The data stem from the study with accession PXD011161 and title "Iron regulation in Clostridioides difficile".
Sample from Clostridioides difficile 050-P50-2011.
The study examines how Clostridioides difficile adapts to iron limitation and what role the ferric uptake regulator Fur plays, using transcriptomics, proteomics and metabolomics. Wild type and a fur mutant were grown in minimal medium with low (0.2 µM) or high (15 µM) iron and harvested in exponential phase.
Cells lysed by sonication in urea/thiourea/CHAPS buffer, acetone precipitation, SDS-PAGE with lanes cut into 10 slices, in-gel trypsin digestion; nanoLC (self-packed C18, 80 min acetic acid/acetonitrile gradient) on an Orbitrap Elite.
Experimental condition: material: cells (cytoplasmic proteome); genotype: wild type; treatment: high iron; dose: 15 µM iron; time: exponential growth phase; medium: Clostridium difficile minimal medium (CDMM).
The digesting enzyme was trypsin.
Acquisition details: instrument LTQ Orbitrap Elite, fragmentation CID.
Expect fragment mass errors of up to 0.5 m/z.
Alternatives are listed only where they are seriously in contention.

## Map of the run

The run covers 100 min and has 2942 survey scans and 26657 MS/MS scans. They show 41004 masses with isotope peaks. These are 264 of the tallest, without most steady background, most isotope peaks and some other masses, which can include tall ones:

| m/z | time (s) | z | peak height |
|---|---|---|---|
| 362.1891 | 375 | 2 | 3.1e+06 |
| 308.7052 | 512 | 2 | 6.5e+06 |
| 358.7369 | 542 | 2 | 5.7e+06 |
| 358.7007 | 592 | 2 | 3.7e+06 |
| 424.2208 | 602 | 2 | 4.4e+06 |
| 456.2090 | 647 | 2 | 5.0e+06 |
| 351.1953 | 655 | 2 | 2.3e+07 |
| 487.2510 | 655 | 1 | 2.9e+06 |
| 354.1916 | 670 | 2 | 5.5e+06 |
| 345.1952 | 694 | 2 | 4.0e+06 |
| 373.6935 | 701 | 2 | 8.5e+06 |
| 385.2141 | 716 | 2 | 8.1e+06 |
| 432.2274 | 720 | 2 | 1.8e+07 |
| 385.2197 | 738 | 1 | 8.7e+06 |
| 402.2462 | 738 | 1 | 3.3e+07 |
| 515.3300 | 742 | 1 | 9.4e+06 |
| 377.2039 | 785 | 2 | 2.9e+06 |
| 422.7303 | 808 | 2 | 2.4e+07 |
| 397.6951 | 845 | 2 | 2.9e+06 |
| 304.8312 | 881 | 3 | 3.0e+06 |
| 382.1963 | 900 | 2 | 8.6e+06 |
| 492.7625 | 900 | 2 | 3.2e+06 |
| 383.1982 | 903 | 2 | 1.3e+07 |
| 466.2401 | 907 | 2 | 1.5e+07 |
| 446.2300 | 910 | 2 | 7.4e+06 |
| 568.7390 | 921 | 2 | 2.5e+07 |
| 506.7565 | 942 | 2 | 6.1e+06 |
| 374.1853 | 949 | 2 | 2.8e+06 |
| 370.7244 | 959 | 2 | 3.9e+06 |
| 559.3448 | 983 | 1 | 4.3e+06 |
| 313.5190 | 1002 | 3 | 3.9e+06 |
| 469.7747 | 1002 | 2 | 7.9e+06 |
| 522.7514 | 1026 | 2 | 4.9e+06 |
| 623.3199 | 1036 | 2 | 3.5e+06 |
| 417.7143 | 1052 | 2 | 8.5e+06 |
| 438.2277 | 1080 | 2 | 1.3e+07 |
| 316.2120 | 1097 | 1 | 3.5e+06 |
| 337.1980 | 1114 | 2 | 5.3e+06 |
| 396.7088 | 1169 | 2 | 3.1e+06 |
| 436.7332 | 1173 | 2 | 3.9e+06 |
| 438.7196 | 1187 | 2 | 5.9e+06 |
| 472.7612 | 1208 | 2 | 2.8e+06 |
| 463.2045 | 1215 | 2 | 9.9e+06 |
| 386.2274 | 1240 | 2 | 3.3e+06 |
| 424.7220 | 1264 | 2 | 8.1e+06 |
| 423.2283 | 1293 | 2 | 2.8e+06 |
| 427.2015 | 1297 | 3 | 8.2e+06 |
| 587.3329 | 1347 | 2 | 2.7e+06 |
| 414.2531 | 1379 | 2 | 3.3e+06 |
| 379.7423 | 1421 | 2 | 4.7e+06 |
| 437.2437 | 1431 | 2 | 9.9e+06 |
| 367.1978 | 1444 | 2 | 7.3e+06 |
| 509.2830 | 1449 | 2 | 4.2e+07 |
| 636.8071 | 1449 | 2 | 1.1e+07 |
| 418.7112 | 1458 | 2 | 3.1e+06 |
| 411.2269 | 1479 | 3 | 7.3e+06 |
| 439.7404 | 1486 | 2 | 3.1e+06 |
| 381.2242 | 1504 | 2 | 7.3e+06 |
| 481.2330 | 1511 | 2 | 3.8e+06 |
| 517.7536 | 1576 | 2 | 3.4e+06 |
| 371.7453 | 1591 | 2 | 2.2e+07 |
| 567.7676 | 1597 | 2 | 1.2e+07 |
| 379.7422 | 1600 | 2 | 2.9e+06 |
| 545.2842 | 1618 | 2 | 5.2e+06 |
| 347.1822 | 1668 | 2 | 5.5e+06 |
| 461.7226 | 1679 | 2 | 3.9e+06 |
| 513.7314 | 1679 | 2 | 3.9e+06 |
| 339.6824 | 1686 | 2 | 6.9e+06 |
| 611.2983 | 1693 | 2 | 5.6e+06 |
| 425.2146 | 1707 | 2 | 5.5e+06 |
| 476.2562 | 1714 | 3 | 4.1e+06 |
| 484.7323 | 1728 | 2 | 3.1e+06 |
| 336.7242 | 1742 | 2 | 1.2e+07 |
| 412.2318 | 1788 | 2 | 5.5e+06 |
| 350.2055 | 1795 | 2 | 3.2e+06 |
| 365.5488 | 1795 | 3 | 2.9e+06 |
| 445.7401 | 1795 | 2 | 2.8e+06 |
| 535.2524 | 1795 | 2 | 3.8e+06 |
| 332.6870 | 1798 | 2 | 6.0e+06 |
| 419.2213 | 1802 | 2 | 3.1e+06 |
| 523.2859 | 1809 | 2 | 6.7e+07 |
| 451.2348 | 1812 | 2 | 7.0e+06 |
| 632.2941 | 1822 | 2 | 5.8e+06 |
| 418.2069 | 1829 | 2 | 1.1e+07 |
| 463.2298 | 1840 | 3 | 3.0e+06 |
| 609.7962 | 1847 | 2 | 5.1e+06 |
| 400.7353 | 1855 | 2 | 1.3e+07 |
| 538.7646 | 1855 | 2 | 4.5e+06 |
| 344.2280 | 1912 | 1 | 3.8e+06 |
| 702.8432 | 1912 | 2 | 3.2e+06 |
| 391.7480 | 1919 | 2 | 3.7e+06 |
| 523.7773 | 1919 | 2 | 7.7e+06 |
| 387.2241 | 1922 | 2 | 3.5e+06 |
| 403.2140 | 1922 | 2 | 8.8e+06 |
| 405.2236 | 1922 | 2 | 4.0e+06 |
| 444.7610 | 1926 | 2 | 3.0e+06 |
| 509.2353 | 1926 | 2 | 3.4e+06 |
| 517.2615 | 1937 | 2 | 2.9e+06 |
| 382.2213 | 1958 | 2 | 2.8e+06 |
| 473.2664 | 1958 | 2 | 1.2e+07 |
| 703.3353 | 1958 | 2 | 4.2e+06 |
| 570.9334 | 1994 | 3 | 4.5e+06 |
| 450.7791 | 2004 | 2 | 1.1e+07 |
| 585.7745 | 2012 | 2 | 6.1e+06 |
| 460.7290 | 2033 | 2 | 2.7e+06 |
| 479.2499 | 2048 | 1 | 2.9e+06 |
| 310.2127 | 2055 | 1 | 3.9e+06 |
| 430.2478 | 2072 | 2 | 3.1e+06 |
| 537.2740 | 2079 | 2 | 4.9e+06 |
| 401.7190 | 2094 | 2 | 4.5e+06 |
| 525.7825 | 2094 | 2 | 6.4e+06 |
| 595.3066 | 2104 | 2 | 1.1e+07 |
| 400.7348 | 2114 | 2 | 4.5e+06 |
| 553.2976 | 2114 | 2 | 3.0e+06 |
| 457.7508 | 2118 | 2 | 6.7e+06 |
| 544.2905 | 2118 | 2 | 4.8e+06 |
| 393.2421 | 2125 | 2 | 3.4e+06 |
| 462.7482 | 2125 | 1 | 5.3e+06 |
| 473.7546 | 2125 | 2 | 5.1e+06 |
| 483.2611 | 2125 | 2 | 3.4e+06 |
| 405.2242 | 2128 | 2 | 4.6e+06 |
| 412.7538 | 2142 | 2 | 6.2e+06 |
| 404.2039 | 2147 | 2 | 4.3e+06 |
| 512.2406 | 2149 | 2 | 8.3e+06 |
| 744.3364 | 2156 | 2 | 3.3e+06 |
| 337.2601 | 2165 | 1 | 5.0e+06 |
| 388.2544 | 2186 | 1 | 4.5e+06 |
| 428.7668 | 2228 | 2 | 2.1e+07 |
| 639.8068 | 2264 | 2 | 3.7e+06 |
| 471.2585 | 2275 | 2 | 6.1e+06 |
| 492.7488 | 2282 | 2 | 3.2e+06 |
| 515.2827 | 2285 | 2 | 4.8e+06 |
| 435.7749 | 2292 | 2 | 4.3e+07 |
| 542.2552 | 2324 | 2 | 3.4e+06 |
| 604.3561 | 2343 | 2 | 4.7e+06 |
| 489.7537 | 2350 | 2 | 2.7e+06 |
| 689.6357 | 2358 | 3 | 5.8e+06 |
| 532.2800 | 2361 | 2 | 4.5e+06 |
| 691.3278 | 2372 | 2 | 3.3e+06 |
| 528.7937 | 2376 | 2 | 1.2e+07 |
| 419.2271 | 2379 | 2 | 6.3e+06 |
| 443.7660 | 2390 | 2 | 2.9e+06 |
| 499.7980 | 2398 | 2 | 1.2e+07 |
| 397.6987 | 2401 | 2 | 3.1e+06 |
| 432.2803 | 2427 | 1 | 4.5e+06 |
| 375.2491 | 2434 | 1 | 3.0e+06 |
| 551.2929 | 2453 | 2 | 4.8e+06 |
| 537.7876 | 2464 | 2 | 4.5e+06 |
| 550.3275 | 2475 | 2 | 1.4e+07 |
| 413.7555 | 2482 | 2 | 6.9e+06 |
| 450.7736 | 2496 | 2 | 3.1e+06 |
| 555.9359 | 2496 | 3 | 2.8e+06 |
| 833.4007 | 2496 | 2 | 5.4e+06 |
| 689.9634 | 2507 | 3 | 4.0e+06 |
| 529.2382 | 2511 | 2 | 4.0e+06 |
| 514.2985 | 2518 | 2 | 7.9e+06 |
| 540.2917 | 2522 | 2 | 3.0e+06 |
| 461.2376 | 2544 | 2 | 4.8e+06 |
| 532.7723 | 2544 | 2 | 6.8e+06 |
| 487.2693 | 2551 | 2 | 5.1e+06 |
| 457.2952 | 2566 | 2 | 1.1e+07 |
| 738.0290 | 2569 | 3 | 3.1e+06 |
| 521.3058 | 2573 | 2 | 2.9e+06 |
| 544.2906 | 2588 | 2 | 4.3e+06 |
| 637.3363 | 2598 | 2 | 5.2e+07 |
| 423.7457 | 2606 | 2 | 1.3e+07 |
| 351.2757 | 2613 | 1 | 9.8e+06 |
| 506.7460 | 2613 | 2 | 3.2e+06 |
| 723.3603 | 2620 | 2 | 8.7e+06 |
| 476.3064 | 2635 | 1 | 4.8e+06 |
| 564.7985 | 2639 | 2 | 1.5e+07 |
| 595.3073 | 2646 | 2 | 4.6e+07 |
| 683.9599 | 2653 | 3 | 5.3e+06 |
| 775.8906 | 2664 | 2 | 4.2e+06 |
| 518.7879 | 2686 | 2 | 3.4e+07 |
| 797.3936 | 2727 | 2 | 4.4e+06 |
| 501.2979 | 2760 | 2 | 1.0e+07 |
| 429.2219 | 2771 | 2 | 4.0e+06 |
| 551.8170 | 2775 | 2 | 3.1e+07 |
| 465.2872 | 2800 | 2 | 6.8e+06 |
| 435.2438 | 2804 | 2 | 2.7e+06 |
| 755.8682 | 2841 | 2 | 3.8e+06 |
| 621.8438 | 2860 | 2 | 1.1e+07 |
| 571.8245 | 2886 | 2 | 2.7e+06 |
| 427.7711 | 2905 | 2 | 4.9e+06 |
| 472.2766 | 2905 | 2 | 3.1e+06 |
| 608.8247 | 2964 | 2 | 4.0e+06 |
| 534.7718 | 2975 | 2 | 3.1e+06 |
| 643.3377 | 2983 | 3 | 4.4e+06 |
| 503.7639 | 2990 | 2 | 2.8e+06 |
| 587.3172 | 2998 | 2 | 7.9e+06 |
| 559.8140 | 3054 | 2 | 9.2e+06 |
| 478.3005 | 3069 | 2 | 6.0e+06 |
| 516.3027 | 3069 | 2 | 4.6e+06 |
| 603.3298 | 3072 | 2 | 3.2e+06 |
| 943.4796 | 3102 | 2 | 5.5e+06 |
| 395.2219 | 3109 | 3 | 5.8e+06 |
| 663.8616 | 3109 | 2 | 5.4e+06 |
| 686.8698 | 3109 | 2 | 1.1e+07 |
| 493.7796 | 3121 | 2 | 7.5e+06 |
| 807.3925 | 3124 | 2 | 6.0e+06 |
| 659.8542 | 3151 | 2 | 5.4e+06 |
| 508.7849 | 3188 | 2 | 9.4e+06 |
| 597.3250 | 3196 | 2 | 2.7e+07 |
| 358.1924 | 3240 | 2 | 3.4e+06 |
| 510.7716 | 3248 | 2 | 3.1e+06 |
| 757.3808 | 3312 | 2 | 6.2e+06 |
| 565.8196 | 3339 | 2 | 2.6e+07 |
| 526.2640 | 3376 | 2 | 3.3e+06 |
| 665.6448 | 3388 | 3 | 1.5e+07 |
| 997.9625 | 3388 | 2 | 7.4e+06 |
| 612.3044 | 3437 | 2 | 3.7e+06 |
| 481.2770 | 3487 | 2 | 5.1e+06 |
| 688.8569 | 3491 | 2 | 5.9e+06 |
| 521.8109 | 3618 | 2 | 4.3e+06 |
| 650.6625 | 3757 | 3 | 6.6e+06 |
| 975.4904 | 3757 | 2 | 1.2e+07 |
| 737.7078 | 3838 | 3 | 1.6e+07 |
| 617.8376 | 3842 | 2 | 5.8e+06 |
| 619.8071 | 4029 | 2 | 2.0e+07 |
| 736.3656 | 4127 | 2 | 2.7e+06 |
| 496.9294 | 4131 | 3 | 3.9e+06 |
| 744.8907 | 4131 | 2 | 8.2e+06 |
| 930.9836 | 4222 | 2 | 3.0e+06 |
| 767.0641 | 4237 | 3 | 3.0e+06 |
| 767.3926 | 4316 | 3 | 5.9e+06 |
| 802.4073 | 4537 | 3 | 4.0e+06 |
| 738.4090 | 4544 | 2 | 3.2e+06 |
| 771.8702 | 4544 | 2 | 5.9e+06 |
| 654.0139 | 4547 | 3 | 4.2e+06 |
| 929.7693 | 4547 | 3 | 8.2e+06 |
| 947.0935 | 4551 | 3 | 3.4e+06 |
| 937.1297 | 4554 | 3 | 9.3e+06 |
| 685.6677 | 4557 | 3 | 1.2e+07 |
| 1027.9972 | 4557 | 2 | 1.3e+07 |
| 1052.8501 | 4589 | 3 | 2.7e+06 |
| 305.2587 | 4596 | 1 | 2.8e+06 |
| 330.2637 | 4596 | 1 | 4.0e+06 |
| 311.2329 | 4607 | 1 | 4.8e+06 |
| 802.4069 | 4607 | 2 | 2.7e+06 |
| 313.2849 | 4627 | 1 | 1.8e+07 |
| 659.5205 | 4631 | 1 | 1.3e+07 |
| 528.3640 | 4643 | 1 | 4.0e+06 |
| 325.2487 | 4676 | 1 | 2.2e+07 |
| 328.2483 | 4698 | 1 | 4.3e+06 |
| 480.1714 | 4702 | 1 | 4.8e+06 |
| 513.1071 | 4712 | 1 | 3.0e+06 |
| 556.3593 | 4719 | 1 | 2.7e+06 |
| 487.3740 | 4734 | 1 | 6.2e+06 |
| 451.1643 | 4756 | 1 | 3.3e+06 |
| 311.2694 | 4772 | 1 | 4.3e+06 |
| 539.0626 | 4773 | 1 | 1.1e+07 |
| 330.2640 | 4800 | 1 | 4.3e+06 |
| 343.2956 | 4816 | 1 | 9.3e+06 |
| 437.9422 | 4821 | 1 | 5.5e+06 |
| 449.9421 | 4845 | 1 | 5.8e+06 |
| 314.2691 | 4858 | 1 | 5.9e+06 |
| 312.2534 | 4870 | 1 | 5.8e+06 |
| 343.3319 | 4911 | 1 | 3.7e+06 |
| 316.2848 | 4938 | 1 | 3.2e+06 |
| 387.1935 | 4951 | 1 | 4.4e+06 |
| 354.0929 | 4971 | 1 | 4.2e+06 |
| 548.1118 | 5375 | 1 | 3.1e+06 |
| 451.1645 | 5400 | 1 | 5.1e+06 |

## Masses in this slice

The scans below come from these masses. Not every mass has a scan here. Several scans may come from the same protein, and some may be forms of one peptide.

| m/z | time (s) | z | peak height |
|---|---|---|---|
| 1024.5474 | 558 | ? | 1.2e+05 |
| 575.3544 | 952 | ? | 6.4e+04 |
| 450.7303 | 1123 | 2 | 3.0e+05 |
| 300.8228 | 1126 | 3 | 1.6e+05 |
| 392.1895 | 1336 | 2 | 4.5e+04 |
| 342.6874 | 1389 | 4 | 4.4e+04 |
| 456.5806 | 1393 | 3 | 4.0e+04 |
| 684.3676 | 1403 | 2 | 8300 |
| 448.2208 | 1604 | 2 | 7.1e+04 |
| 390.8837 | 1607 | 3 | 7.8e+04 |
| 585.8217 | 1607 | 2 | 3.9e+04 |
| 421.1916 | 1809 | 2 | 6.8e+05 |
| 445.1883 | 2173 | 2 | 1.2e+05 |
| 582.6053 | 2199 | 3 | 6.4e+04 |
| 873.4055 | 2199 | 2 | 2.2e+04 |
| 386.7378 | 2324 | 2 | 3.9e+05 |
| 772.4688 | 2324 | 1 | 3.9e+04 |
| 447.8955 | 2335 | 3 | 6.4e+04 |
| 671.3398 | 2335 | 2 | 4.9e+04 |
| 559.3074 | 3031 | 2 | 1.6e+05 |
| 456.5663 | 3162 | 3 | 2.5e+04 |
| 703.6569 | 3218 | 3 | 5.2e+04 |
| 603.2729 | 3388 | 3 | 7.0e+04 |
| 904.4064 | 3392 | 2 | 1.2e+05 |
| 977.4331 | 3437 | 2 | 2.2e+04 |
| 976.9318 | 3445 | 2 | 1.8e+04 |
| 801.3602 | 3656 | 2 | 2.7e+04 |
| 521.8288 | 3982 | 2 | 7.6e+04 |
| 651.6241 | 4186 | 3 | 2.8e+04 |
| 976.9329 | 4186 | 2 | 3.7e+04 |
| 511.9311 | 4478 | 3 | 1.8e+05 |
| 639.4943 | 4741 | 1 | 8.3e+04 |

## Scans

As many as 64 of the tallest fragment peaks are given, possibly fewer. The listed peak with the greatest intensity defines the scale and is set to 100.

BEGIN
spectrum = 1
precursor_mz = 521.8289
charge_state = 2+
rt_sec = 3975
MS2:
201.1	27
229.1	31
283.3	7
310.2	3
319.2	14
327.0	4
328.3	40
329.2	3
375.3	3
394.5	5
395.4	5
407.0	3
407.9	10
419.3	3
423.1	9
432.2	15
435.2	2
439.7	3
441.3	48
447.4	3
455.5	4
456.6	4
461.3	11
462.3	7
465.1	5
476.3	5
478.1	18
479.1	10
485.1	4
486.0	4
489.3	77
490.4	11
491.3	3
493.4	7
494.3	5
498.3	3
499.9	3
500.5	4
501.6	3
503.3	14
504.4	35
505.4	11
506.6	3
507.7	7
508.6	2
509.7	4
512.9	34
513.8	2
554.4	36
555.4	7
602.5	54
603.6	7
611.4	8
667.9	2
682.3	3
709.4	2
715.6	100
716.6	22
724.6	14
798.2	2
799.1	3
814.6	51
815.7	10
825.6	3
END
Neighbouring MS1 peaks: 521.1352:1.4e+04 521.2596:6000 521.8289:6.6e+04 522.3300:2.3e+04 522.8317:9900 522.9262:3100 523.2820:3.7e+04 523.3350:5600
Fragment ions: 319.2 -> y3+ +TAK | 432.2 -> y4+ +I | 489.3 -> y5+ +G | 602.5 -> y6+ +I | 715.6 -> y7+ +L | 814.6 -> y8+ +V | 407.9 -> y8++ | 229.1 -> b2+ +DL | 328.3 -> b3+ +V | 441.3 -> b4+ +L | 554.4 -> b5+ +I | 611.4 -> b6+ +G | 724.6 -> b7+ +I | 825.6 -> b8+ +T | 310.2 -> b3-H2O+ | 201.1 -> a2+ or y2-NH3+ | 512.9 -> p-H2O++ | 490.4 -> y5+ M+1 | 555.4 -> b5+ M+1 | 603.6 -> y6+ M+1 | 716.6 -> y7+ M+1 | 815.7 -> y8+ M+1
Proposed peptide: DLVLIGITAK (very high)
Source protein: Isoleucine--tRNA ligase (ileS, Q182V2)

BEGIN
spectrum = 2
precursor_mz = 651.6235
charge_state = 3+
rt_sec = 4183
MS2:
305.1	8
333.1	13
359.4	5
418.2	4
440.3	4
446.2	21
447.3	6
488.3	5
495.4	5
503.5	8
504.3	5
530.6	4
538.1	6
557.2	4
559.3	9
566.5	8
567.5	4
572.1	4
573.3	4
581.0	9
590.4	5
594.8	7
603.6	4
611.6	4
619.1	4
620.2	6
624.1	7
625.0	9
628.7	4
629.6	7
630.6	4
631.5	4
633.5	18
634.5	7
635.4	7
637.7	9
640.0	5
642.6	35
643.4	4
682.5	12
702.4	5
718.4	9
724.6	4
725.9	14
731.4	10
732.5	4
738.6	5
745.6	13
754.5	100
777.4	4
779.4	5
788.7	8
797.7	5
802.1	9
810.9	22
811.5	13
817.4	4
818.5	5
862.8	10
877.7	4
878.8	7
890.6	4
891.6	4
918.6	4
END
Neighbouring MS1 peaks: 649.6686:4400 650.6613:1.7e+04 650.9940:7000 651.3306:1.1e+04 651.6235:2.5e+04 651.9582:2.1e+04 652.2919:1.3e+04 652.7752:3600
Fragment ions: 810.9 -> y15++ | 333.1 -> b3+ +NM[Oxidation]A | 581.0 -> b11++ | 305.1 -> a3+
Proposed peptide: NM[Oxidation]AGENEIALTFDDGPDK (high)
Source protein: Peptidoglycan-N-acetylglucosamine deacetylase (pgdA_3, A0A6N2Y640)

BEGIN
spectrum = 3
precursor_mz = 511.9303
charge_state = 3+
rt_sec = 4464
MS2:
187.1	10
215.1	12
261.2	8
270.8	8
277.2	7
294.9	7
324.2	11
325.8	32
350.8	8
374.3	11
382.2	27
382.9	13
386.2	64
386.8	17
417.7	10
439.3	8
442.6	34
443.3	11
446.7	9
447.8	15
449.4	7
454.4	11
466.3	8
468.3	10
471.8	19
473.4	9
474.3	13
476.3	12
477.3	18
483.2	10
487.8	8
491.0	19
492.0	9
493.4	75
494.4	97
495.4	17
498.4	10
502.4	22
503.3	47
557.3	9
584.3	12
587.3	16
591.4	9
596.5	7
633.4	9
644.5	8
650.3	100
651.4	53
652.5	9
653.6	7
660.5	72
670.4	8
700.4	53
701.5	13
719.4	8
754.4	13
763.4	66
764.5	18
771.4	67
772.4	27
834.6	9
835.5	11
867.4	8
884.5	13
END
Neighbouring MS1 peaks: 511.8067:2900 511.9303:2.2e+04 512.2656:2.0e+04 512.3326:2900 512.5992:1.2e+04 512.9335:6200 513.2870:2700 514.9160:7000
Fragment ions: 261.2 -> y2+ +NK | 374.3 -> y3+ +L | 503.3 -> y4+ +E | 650.3 -> y5+ +F | 325.8 -> y5++ | 763.4 -> y6+ +I | 382.2 -> y6++ | 834.6 -> y7+ +A | 417.7 -> y7++ | 474.3 -> y8++ +L | 660.5 -> y11++ +EEN | 215.1 -> b2+ +DV | 473.4 -> b4+ +EE | 700.4 -> b6+ +NL | 350.8 -> b6++ | 771.4 -> b7+ +A | 386.2 -> b7++ | 884.5 -> b8+ +I | 442.6 -> b8++ | 633.4 -> y5-NH3+ | 651.4 -> y5+ M+1 | 701.5 -> b6+ M+1 | 764.5 -> y6+ M+1 | 772.4 -> b7+ M+1
Proposed peptide: DVEENLAIFELNK (very high)
Source protein: Isoleucine--tRNA ligase (ileS, Q182V2)

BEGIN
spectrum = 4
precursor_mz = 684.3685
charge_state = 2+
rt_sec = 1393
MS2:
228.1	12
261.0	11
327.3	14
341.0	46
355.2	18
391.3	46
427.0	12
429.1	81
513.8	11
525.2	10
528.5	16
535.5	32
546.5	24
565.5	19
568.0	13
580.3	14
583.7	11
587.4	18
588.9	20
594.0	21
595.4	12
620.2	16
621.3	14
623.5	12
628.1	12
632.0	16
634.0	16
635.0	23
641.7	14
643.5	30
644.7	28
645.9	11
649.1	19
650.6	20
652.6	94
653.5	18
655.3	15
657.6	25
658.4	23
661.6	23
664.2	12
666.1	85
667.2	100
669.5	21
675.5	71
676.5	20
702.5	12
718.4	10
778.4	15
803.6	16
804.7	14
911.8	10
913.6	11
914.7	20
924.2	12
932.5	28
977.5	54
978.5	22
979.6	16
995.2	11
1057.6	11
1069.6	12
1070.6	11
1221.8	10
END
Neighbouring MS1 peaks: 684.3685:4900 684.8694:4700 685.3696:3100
Fragment ions: 702.5 -> y6+ | 803.6 -> y7+ +T | 932.5 -> y8+ +E | 1069.6 -> y9+ +H | 535.5 -> y9++ | 628.1 -> y11++ +NA | 228.1 -> b2+ +LN | 666.1 -> b6+ | 1221.8 -> b11+ | 675.5 -> p-H2O++
Proposed peptide: LNAHETANKLEK (very high)
Source protein: Isoleucine--tRNA ligase (ileS, Q182V2)

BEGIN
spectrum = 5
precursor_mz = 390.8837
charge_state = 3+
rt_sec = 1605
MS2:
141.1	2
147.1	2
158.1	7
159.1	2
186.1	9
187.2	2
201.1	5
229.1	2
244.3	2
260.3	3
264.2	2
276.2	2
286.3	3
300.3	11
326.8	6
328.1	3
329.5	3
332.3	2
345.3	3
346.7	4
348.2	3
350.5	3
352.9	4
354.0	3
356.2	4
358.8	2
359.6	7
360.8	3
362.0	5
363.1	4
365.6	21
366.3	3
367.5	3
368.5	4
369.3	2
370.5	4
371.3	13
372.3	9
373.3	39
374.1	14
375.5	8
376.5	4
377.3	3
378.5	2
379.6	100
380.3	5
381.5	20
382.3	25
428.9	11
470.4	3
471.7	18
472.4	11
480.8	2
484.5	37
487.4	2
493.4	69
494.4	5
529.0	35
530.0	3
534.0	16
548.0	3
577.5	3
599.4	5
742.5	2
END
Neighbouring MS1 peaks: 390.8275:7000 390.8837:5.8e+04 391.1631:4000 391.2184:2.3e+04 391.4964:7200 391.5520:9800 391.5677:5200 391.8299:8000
Fragment ions: 147.1 -> y1+ +K | 260.3 -> y2+ +I | 373.3 -> y3+ +I | 599.4 -> y5+ +PE | 300.3 -> y5++ | 428.9 -> y7++ +KE | 493.4 -> y8++ +E | 529.0 -> y9++ +A | 186.1 -> b2+ +NA | 484.5 -> y8-H2O++ or y4-H2O+
Proposed peptide: NAEKEPEIIK (very high)
Source protein: Peptidoglycan-N-acetylglucosamine deacetylase (pgdA_3, A0A6N2Y640)

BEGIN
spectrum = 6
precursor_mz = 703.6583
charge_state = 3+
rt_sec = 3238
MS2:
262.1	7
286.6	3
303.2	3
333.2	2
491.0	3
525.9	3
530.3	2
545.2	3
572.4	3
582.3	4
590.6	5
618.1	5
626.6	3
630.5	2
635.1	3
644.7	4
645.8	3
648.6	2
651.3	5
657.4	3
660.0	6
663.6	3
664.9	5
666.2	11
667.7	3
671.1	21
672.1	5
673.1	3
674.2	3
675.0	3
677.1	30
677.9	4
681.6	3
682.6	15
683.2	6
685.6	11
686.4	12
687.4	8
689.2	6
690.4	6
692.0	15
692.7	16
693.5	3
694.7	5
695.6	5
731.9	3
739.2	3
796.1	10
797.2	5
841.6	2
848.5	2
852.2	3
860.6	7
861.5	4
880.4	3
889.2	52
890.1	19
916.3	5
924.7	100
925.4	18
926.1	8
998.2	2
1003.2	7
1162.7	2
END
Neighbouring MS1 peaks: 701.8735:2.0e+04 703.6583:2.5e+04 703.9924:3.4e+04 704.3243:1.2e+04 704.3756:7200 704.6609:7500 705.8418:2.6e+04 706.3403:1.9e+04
Fragment ions: 303.2 -> y2+ +KR | 572.4 -> y5+ +GPD | 525.9 -> y9++ | 582.3 -> y10++ +L | 796.1 -> y14++ | 860.6 -> y15++ +E | 889.2 -> y16++ +G | 924.7 -> y17++ +A | 998.2 -> y18++ +M[Oxidation] | 262.1 -> b2+ +NM[Oxidation] | 333.2 -> b3+ +A
Proposed peptide: NM[Oxidation]AGENEIALTFDDGPDKR (very high)
Source protein: Peptidoglycan-N-acetylglucosamine deacetylase (pgdA_3, A0A6N2Y640)

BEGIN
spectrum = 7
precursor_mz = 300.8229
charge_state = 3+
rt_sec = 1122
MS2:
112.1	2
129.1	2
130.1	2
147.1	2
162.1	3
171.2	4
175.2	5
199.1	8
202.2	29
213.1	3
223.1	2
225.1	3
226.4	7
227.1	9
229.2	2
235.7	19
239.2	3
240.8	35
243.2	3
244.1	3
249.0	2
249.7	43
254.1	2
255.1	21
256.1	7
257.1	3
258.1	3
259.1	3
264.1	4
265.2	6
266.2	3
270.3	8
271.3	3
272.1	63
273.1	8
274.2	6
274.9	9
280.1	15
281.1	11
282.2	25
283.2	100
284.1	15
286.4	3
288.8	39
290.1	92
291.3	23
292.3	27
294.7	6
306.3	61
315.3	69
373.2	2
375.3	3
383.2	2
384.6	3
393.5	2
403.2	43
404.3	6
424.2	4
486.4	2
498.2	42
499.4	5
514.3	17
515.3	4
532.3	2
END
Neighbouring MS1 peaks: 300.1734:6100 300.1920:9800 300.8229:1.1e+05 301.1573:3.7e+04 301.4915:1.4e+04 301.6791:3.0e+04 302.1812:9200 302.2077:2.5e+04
Fragment ions: 175.2 -> y1+ +R | 290.1 -> y2+ +D | 403.2 -> y3+ +L | 202.2 -> y3++ | 532.3 -> y4+ +E | 315.3 -> y5++ +P | 272.1 -> b2+ +DR | 498.2 -> b4+ +PE | 249.7 -> b4++ | 306.3 -> b5++ +L | 255.1 -> b2-NH3+ | 240.8 -> b4-H2O++ | 404.3 -> y3+ M+1 | 499.4 -> b4+ M+1
Proposed peptide: DRPELDR (very high)
Source protein: Isoleucine--tRNA ligase (ileS, Q182V2)

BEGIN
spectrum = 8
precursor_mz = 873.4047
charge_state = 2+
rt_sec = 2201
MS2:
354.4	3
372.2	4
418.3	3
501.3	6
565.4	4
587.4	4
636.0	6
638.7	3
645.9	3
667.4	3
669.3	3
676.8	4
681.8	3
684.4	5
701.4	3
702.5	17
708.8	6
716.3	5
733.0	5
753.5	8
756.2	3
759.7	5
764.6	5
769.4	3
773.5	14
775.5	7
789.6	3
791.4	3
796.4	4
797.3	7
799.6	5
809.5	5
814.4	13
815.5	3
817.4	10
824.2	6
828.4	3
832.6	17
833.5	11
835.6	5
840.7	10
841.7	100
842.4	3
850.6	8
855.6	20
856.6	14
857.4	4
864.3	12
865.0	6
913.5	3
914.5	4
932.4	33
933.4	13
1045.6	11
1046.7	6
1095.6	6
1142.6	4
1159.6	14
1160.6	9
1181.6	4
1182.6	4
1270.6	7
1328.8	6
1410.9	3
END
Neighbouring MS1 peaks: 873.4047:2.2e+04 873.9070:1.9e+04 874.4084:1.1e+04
Fragment ions: 418.3 -> y4+ | 565.4 -> y5+ +M[Oxidation] | 702.5 -> y6+ +H | 817.4 -> y7+ +D | 932.4 -> y8+ +N[Deamidated] | 1045.6 -> y9+ +L | 1159.6 -> y10+ +N | 773.5 -> y13++ +EEQ | 587.4 -> b5+ | 701.4 -> b6+ +N | 814.4 -> b7+ +L | 1181.6 -> b10+ +N[Deamidated]DH | 914.5 -> y8-H2O+ | 1142.6 -> y10-NH3+ | 1270.6 -> y11-NH3+ | 796.4 -> b7-H2O+ | 797.3 -> b7-NH3+ | 864.3 -> p-H2O++ | 815.5 -> b7+ M+1 | 933.4 -> y8+ M+1 | 1046.7 -> y9+ M+1 | 1160.6 -> y10+ M+1 | 1182.6 -> b10+ M+1
Proposed peptide: SLEEQNLN[Deamidated]DHM[Oxidation]TGIK (very high)
Source protein: Isoleucine--tRNA ligase (ileS, Q182V2)

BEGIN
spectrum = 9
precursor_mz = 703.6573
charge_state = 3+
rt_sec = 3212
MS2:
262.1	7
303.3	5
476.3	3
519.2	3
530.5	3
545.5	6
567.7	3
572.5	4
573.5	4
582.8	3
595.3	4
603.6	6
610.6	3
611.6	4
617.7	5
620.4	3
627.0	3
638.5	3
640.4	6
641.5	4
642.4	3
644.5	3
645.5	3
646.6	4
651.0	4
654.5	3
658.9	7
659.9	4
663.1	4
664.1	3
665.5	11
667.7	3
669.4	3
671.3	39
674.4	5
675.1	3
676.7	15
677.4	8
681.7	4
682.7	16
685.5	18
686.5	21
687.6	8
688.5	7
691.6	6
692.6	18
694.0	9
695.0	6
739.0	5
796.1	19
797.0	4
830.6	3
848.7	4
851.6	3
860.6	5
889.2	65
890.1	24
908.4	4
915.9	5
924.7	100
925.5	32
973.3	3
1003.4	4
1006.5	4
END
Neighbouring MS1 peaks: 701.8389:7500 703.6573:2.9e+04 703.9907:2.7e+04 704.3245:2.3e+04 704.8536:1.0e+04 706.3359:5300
Same precursor as scan 6 and at about the same time. Shared peaks include scan 6's b2+, y2+, y14++, y15++, y16++ and y17++.
Fragment ions: 303.3 -> y2+ +KR | 674.4 -> y12++ | 739.0 -> y13++ +E | 796.1 -> y14++ +N | 860.6 -> y15++ +E | 889.2 -> y16++ +G | 924.7 -> y17++ +A | 262.1 -> b2+ +NM[Oxidation] | 519.2 -> b5+ +AGE | 665.5 -> y12-H2O++ or y18+++
Proposed peptide: NM[Oxidation]AGENEIALTFDDGPDKR (very high)
Source protein: Peptidoglycan-N-acetylglucosamine deacetylase (pgdA_3, A0A6N2Y640)

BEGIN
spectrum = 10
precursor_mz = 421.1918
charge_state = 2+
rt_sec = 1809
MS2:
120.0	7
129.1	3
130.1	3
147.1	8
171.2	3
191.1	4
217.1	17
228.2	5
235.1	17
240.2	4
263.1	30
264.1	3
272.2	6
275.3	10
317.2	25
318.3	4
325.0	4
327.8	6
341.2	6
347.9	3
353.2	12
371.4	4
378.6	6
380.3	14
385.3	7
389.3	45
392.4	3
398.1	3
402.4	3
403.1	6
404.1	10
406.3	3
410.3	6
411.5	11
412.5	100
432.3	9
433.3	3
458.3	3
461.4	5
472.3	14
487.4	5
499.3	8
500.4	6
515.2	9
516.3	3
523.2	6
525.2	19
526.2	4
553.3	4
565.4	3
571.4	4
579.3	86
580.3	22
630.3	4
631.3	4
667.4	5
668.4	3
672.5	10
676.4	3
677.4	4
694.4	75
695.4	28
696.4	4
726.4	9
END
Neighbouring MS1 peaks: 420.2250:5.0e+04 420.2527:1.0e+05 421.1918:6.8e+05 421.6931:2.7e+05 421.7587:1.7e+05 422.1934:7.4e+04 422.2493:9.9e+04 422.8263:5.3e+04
Fragment ions: 147.1 -> y1+ +K | 317.2 -> y3+ +GL | 432.3 -> y4+ +D | 579.3 -> y5+ +M[Oxidation] | 694.4 -> y6+ +D | 263.1 -> b2+ +FD | 410.3 -> b3+ +M[Oxidation] | 525.2 -> b4+ +D | 129.1 -> y1-H2O+ | 130.1 -> y1-NH3+ | 676.4 -> y6-H2O+ | 235.1 -> a2+ | 412.5 -> p-H2O++ | 433.3 -> y4+ M+1 | 526.2 -> b4+ M+1 | 580.3 -> y5+ M+1
Proposed peptide: FDM[Oxidation]DGLK (very high)
Source protein: Isoleucine--tRNA ligase (ileS, Q182V2)

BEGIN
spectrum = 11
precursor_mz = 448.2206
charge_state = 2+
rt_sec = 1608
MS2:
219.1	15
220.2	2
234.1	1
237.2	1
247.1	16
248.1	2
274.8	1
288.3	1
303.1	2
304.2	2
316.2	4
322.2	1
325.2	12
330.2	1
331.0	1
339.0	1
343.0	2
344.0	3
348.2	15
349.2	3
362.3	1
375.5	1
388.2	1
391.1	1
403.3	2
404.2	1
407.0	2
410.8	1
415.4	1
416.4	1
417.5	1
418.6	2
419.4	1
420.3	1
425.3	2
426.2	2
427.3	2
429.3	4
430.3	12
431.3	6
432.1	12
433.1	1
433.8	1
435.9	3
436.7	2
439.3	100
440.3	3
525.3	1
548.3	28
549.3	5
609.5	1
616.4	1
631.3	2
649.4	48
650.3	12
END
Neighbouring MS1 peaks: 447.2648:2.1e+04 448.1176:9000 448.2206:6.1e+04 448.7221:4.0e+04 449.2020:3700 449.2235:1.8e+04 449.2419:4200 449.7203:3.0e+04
Fragment ions: 548.3 -> y4+ | 649.4 -> y5+ +T | 325.2 -> y5++ | 247.1 -> b2+ +FV | 348.2 -> b3+ +T | 304.2 -> y2-H2O+ | 219.1 -> a2+ | 439.3 -> p-H2O++ | 549.3 -> y4+ M+1 | 650.3 -> y5+ M+1
Proposed peptide: FVTPERM[Oxidation] (very low)
Source protein: Peptidoglycan-N-acetylglucosamine deacetylase (pgdA_3, A0A6N2Y640), if the peptide is right

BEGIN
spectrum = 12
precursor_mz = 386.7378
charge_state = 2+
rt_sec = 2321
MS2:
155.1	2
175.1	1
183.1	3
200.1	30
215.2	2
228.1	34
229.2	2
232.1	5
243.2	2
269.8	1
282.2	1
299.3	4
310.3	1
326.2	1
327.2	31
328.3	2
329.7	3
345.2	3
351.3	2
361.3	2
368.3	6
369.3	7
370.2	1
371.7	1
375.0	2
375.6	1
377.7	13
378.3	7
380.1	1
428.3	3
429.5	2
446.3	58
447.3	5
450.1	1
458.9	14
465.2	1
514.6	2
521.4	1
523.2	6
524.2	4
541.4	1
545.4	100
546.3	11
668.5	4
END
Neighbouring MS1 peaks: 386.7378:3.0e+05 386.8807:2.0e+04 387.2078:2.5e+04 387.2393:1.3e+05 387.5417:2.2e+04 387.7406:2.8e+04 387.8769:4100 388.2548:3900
Fragment ions: 232.1 -> y2+ +GR | 345.2 -> y3+ +L | 446.3 -> y4+ +T | 545.4 -> y5+ +V | 329.7 -> y6++ +L | 228.1 -> b2+ +NL | 327.2 -> b3+ +V | 200.1 -> a2+ | 299.3 -> a3+ | 377.7 -> p-H2O++ | 447.3 -> y4+ M+1 | 546.3 -> y5+ M+1
Proposed peptide: NLVTLGR (very high)
Source protein: Isoleucine--tRNA ligase (ileS, Q182V2)

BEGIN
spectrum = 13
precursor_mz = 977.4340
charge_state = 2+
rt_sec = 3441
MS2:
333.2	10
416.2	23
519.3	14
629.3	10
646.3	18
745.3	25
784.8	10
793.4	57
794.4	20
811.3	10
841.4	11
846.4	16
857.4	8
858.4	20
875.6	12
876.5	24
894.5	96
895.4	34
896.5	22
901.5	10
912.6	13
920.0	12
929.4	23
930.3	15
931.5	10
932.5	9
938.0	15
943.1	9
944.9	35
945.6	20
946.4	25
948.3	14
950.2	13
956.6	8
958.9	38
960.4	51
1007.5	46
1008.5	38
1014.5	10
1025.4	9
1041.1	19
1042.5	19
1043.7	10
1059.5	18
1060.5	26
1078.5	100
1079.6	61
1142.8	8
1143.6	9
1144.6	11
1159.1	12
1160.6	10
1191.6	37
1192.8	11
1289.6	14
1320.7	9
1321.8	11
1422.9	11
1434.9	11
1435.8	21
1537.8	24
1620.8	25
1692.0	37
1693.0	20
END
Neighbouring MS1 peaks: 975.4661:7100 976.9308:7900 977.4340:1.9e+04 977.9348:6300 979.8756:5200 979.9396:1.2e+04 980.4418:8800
Fragment ions: 416.2 -> y4+ | 646.3 -> y6+ +DD | 793.4 -> y7+ +F | 894.5 -> y8+ +T | 1007.5 -> y9+ +L | 1078.5 -> y10+ +A | 1191.6 -> y11+ +I | 1320.7 -> y12+ +E | 1434.9 -> y13+ +N | 1620.8 -> y15+ +GE | 811.3 -> y15++ | 1692.0 -> y16+ +A | 846.4 -> y16++ | 920.0 -> y17++ +M[Oxidation] | 333.2 -> b3+ +NM[Oxidation]A | 519.3 -> b5+ +GE | 875.6 -> b8+ +NEI | 946.4 -> b9+ +A | 1059.5 -> b10+ +L | 1160.6 -> b11+ +T | 1537.8 -> b14+ +FDD | 629.3 -> y6-NH3+ | 876.5 -> y8-H2O+ | 1060.5 -> y10-H2O+ | 745.3 -> b7-NH3+ | 857.4 -> b8-H2O+ | 858.4 -> b8-NH3+ | 929.4 -> b9-NH3+ | 1042.5 -> b10-NH3+ | 1143.6 -> b11-NH3+ | 1289.6 -> b12-H2O+ | 794.4 -> y7+ M+1 | 895.4 -> y8+ M+1 | 930.3 -> b9-NH3+ M+1 | 1079.6 -> y10+ M+1 | 1192.8 -> y11+ M+1 | 1693.0 -> y16+ M+1
Proposed peptide: NM[Oxidation]AGENEIALTFDDGPDK picked at isotope +1 (very high)
Source protein: Peptidoglycan-N-acetylglucosamine deacetylase (pgdA_3, A0A6N2Y640)

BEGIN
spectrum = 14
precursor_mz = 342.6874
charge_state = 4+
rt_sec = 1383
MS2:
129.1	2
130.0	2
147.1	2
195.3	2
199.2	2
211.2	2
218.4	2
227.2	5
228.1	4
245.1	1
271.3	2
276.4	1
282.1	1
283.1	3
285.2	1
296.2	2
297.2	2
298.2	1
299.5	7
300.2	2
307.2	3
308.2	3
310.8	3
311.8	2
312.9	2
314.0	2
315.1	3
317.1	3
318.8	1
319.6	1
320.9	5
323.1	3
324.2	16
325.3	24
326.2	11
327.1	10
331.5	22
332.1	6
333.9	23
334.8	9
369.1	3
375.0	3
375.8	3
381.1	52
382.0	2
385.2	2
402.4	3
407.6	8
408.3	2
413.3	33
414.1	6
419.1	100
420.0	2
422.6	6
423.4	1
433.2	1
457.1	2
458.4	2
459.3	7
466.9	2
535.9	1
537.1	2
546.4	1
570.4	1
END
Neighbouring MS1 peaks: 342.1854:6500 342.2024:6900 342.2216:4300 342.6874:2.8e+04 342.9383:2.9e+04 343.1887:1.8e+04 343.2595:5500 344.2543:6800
Fragment ions: 466.9 -> y8++ | 381.1 -> y10+++ +AH | 419.1 -> y11+++ +N | 333.9 -> b6++
Proposed peptide: LNAHETANKLEK (very high)
Source protein: Isoleucine--tRNA ligase (ileS, Q182V2)

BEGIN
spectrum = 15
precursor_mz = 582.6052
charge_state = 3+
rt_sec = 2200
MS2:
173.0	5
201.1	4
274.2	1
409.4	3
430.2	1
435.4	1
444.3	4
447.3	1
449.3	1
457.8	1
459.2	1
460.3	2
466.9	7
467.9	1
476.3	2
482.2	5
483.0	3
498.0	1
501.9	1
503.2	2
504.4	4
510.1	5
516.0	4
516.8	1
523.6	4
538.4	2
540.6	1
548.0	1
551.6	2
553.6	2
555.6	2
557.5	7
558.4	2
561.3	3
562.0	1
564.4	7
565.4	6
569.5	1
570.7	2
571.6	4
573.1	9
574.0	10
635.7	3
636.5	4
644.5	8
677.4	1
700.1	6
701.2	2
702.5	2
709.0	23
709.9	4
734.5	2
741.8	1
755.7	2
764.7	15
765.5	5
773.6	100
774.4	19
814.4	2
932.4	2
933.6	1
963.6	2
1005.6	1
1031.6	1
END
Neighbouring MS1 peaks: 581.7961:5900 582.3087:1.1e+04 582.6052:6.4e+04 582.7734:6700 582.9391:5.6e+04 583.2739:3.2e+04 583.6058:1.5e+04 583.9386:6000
Fragment ions: 702.5 -> y6+ | 409.4 -> y7++ +D | 523.6 -> y9++ +LN[Deamidated] | 644.5 -> y11++ +QN | 709.0 -> y12++ +E | 773.6 -> y13++ +E | 201.1 -> b2+ +SL | 173.0 -> a2+ | 764.7 -> y13-H2O++ or y13-NH3++
Proposed peptide: SLEEQNLN[Deamidated]DHM[Oxidation]TGIK (high)
Source protein: Isoleucine--tRNA ligase (ileS, Q182V2)

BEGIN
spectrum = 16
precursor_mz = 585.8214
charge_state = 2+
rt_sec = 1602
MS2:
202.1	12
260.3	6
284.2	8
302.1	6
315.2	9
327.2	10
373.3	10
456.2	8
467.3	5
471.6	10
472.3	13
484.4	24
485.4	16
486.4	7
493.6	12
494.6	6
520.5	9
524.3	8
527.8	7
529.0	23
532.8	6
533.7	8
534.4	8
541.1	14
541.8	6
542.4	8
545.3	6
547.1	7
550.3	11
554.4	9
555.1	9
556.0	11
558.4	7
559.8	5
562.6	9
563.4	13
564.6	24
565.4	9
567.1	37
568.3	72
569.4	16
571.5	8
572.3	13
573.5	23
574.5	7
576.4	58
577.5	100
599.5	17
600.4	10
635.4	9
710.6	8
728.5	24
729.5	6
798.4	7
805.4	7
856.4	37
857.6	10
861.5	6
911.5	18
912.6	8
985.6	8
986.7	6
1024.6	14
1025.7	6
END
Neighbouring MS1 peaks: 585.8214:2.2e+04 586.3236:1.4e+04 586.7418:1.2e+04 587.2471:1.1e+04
Same neutral mass as scan 5, at another charge and at about the same time. The peaks in common include scan 5's y2+, y3+, y5+, y8++ and y9++.
Fragment ions: 260.3 -> y2+ +IK | 373.3 -> y3+ +I | 599.5 -> y5+ +PE | 728.5 -> y6+ +E | 856.4 -> y7+ +K | 985.6 -> y8+ +E | 493.6 -> y8++ | 529.0 -> y9++ +A | 315.2 -> b3+ +NAE | 572.3 -> b5+ +KE | 798.4 -> b7+ +PE | 911.5 -> b8+ +I | 1024.6 -> b9+ +I | 710.6 -> y6-H2O+ | 554.4 -> b5-H2O+ | 484.4 -> y4-H2O+ or y8-H2O++ | 576.4 -> p-H2O++ | 729.5 -> y6+ M+1 | 857.6 -> y7+ M+1 | 912.6 -> b8+ M+1 | 986.7 -> y8+ M+1 | 1025.7 -> b9+ M+1
Proposed peptide: NAEKEPEIIK (very high)
Source protein: Peptidoglycan-N-acetylglucosamine deacetylase (pgdA_3, A0A6N2Y640)

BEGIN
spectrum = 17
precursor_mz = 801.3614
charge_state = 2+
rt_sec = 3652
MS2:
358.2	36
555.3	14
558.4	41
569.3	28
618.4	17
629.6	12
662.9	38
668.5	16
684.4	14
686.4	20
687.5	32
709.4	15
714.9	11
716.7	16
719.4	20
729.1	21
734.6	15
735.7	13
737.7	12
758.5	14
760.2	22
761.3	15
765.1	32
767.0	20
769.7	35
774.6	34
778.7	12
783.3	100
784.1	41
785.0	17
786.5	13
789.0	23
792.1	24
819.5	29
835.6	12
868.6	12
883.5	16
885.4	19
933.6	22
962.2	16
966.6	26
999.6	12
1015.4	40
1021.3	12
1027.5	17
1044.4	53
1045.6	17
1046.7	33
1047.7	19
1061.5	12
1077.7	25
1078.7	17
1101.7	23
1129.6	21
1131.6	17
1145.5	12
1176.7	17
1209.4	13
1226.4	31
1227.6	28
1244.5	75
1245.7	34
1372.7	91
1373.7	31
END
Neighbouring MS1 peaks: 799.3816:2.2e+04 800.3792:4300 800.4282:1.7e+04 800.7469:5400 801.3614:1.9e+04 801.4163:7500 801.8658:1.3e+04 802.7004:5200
Fragment ions: 358.2 -> y3+ +KPN | 558.4 -> y5+ +SL | 819.5 -> y7+ +NF | 966.6 -> y8+ +M[Oxidation] | 1129.6 -> y9+ +Y | 687.5 -> y11++ +DE | 783.3 -> b6+ | 1044.4 -> b8+ +NF | 1131.6 -> b9+ +S | 1244.5 -> b10+ +L | 1372.7 -> b11+ +K | 618.4 -> b5-H2O+ | 1027.5 -> b8-NH3+ | 784.1 -> b6+ M+1 | 1045.6 -> b8+ M+1
Proposed peptide: DLDEYM[Oxidation]NFSLKPN (very high)
Source protein: Isoleucine--tRNA ligase (ileS, Q182V2)

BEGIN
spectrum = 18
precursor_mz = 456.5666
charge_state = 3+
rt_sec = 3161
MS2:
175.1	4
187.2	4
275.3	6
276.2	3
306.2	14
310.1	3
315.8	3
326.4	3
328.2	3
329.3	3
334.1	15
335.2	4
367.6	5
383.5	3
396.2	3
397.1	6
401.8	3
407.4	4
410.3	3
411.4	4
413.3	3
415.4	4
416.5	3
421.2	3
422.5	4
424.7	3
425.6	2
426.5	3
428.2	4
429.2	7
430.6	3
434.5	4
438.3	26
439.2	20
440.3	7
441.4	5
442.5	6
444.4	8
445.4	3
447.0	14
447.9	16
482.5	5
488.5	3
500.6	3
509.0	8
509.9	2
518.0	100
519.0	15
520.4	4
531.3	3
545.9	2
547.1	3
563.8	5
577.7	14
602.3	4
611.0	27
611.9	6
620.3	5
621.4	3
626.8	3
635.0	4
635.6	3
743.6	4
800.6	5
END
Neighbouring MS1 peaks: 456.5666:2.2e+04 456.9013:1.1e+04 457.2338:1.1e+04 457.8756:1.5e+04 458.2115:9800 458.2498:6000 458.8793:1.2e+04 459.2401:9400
Fragment ions: 275.3 -> y2+ +KK | 620.3 -> y5+ +TED | 518.0 -> y9++ | 611.0 -> y10++ +W | 334.1 -> b2+ +FW | 509.0 -> y9-H2O++ | 306.2 -> a2+
Proposed peptide: FWATELTEDKK (very high)
Source protein: Isoleucine--tRNA ligase (ileS, Q182V2)

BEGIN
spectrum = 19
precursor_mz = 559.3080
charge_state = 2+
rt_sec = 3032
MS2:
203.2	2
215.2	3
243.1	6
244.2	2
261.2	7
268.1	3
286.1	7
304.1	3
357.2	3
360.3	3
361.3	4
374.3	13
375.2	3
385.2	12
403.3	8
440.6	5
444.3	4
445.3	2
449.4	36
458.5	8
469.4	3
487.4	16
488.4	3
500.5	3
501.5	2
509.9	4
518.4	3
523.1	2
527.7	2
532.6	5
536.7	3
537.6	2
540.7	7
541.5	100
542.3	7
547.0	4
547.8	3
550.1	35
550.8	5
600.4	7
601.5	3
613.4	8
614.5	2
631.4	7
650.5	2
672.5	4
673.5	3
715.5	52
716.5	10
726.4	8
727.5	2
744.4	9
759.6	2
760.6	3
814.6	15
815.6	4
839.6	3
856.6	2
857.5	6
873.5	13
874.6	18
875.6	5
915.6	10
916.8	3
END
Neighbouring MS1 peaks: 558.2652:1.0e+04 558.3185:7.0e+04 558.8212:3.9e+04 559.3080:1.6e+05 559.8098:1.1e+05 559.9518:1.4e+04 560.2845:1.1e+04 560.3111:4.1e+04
Fragment ions: 261.2 -> y2+ +NK | 374.3 -> y3+ +I | 487.4 -> y4+ +I | 600.4 -> y5+ +I | 715.5 -> y6+ +D | 814.6 -> y7+ +V | 915.6 -> y8+ +T | 203.2 -> b2+ +DS | 304.1 -> b3+ +T | 403.3 -> b4+ +V | 518.4 -> b5+ +D | 631.4 -> b6+ +I | 744.4 -> b7+ +I | 857.5 -> b8+ +I | 469.4 -> y4-H2O+ | 449.4 -> y8-H2O++ | 385.2 -> b4-H2O+ | 613.4 -> b6-H2O+ | 726.4 -> b7-H2O+ | 839.6 -> b8-H2O+ | 550.1 -> p-H2O++ | 488.4 -> y4+ M+1 | 601.5 -> y5+ M+1 | 614.5 -> b6-H2O+ M+1 | 716.5 -> y6+ M+1 | 727.5 -> b7-H2O+ M+1 | 815.6 -> y7+ M+1 | 916.8 -> y8+ M+1
Proposed peptide: DSTVDIIINK (very high)
Source protein: Peptidoglycan-N-acetylglucosamine deacetylase (pgdA_3, A0A6N2Y640)

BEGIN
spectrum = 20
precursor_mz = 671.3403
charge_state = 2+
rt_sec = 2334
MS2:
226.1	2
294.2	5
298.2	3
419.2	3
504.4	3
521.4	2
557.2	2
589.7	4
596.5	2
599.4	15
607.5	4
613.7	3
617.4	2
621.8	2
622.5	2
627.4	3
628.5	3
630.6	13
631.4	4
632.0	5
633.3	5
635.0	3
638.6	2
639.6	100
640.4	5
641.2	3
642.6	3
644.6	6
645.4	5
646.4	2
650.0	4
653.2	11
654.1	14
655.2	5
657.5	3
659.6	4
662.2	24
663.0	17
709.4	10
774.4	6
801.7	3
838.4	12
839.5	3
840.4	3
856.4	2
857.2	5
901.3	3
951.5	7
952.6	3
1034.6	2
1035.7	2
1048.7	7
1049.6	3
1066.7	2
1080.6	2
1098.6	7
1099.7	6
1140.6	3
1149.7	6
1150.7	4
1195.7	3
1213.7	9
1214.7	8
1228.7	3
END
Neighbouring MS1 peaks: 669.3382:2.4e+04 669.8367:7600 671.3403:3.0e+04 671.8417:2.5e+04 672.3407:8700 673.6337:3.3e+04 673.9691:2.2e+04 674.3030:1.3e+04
Fragment ions: 294.2 -> y2+ +M[Oxidation]K | 521.4 -> y4+ +NI | 622.5 -> y5+ +T | 709.4 -> y6+ +S | 838.4 -> y7+ +E | 951.5 -> y8+ +I | 1098.6 -> y9+ +F | 1213.7 -> y10+ +D | 633.3 -> b5+ | 1048.7 -> b9+ | 1080.6 -> y9-H2O+ | 226.1 -> b2-H2O+ | 662.2 -> p-H2O++ | 839.5 -> y7+ M+1 | 952.6 -> y8+ M+1 | 1049.6 -> b9+ M+1 | 1099.7 -> y9+ M+1 | 1214.7 -> y10+ M+1
Proposed peptide: KDFIESTNIM[Oxidation]K (very high)
Source protein: Peptidoglycan-N-acetylglucosamine deacetylase (pgdA_3, A0A6N2Y640)

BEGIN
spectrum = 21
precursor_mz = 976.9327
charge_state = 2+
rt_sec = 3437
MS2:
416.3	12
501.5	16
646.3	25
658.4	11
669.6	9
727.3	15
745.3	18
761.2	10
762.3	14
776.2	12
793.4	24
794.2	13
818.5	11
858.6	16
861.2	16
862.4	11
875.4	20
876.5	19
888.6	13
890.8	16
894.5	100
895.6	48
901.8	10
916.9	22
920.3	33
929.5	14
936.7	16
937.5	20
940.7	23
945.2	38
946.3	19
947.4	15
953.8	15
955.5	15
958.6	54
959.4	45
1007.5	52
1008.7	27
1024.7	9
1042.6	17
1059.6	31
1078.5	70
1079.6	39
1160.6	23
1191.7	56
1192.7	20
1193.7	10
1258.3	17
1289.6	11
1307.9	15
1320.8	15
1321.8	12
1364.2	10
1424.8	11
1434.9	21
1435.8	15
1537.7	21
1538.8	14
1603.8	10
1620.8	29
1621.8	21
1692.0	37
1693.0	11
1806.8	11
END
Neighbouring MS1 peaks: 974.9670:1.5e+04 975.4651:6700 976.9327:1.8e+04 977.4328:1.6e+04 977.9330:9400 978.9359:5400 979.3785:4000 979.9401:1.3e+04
Fragment ions: 416.3 -> y4+ | 646.3 -> y6+ +DD | 793.4 -> y7+ +F | 894.5 -> y8+ +T | 1007.5 -> y9+ +L | 1078.5 -> y10+ +A | 1191.7 -> y11+ +I | 1320.8 -> y12+ +E | 1434.9 -> y13+ +N | 1620.8 -> y15+ +GE | 1692.0 -> y16+ +A | 920.3 -> y17++ +M[Oxidation] | 762.3 -> b7+ | 875.4 -> b8+ +I | 1059.6 -> b10+ +AL | 1160.6 -> b11+ +T | 1537.7 -> b14+ +FDD | 1806.8 -> b17+ +GPD | 1603.8 -> y15-NH3+ | 745.3 -> b7-NH3+ | 929.5 -> b9-NH3+ | 1042.6 -> b10-NH3+ | 1289.6 -> b12-H2O+ | 895.6 -> y8+ M+1 | 1008.7 -> y9+ M+1 | 1079.6 -> y10+ M+1 | 1192.7 -> y11+ M+1 | 1321.8 -> y12+ M+1 | 1435.8 -> y13+ M+1 | 1538.8 -> b14+ M+1 | 1621.8 -> y15+ M+1 | 1693.0 -> y16+ M+1
Proposed peptide: NM[Oxidation]AGENEIALTFDDGPDK (very high)
Source protein: Peptidoglycan-N-acetylglucosamine deacetylase (pgdA_3, A0A6N2Y640)

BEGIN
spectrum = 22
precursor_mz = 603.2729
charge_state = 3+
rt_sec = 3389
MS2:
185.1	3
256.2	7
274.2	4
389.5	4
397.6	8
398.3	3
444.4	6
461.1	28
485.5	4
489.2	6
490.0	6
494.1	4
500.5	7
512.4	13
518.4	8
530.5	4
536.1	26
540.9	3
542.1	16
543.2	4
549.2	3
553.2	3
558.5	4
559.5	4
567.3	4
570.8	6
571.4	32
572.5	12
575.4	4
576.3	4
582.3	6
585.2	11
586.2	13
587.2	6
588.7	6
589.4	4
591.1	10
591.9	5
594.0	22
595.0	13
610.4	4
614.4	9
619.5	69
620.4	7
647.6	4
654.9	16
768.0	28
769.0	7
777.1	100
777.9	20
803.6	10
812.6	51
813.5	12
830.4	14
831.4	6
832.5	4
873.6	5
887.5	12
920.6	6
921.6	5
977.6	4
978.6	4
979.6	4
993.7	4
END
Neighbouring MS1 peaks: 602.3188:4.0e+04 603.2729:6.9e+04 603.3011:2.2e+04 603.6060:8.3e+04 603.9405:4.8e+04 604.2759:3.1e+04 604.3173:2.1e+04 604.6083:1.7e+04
Fragment ions: 485.5 -> y3+ +M[Oxidation]YR | 614.4 -> y4+ +E | 830.4 -> y6+ +SE | 977.6 -> y7+ +M[Oxidation] | 570.8 -> y8++ +Y | 619.5 -> y9++ +P | 654.9 -> y10++ +A | 777.1 -> y12++ +PF | 812.6 -> y13++ +A | 185.1 -> b2+ +AI | 256.2 -> b3+ +A | 500.5 -> b5+ +PF | 571.4 -> b6+ +A | 768.0 -> y12-H2O++ | 803.6 -> y13-H2O++ or a8+ | 572.5 -> b6+ M+1
Proposed peptide: AIAPFAPYM[Oxidation]SEEM[Oxidation]YR (very high)
Source protein: Isoleucine--tRNA ligase (ileS, Q182V2)

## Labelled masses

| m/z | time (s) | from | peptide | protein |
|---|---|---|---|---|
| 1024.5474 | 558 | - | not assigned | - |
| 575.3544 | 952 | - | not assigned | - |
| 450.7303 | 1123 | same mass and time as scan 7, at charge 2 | DRPELDR | ileS |
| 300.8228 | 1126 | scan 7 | DRPELDR | ileS |
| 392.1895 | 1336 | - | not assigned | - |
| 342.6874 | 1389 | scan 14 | LNAHETANKLEK | ileS |
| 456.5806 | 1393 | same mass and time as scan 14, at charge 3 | LNAHETANKLEK | ileS |
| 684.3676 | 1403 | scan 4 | LNAHETANKLEK | ileS |
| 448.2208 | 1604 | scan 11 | FVTPERM[Oxidation] (only a guess) | Peptidoglycan-N-acetylglucosamine deacetylase (A0A6N2Y640), if the peptide is right |
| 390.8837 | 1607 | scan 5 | NAEKEPEIIK | Peptidoglycan-N-acetylglucosamine deacetylase (A0A6N2Y640) |
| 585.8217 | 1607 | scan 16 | NAEKEPEIIK | Peptidoglycan-N-acetylglucosamine deacetylase (A0A6N2Y640) |
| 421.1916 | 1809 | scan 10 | FDM[Oxidation]DGLK | ileS |
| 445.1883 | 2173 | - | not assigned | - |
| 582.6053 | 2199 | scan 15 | SLEEQNLN[Deamidated]DHM[Oxidation]TGIK | ileS |
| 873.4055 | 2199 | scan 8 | SLEEQNLN[Deamidated]DHM[Oxidation]TGIK | ileS |
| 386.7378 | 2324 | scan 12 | NLVTLGR | ileS |
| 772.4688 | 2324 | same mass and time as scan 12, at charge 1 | NLVTLGR | ileS |
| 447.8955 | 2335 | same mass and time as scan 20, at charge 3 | KDFIESTNIM[Oxidation]K | Peptidoglycan-N-acetylglucosamine deacetylase (A0A6N2Y640) |
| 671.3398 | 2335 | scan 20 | KDFIESTNIM[Oxidation]K | Peptidoglycan-N-acetylglucosamine deacetylase (A0A6N2Y640) |
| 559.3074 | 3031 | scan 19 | DSTVDIIINK | Peptidoglycan-N-acetylglucosamine deacetylase (A0A6N2Y640) |
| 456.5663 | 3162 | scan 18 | FWATELTEDKK | ileS |
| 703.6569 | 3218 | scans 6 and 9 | NM[Oxidation]AGENEIALTFDDGPDKR | Peptidoglycan-N-acetylglucosamine deacetylase (A0A6N2Y640) |
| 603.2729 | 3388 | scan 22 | AIAPFAPYM[Oxidation]SEEM[Oxidation]YR | ileS |
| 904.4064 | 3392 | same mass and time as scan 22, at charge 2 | AIAPFAPYM[Oxidation]SEEM[Oxidation]YR | ileS |
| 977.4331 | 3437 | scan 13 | NM[Oxidation]AGENEIALTFDDGPDK picked at isotope +1 | Peptidoglycan-N-acetylglucosamine deacetylase (A0A6N2Y640) |
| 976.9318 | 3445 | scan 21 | NM[Oxidation]AGENEIALTFDDGPDK | Peptidoglycan-N-acetylglucosamine deacetylase (A0A6N2Y640) |
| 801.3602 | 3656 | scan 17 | DLDEYM[Oxidation]NFSLKPN | ileS |
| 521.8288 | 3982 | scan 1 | DLVLIGITAK | ileS |
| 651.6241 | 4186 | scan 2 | NM[Oxidation]AGENEIALTFDDGPDK | Peptidoglycan-N-acetylglucosamine deacetylase (A0A6N2Y640) |
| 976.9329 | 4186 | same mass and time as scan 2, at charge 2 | NM[Oxidation]AGENEIALTFDDGPDK | Peptidoglycan-N-acetylglucosamine deacetylase (A0A6N2Y640) |
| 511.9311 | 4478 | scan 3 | DVEENLAIFELNK | ileS |
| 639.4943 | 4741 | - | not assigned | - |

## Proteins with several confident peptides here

- Scans 1, 3, 4, 7, 8, 10, 12, 14, 15, 17, 18 and 22: 10 peptides of Isoleucine--tRNA ligase (ileS, Q182V2). These scans cover residues 631-637, 674-680, 692-704, 729-739, 755-769, 803-809, 857-869, 891-902, 920-929 and 1017-1031 of its 1035 residues.
- Scans 2, 5, 6, 9, 13, 16, 19, 20 and 21: 5 peptides of Peptidoglycan-N-acetylglucosamine deacetylase (pgdA_3, A0A6N2Y640). These scans cover residues 35-53, 77-86, 115-125 and 169-178 of its 232 residues. Scan 11 may belong here too.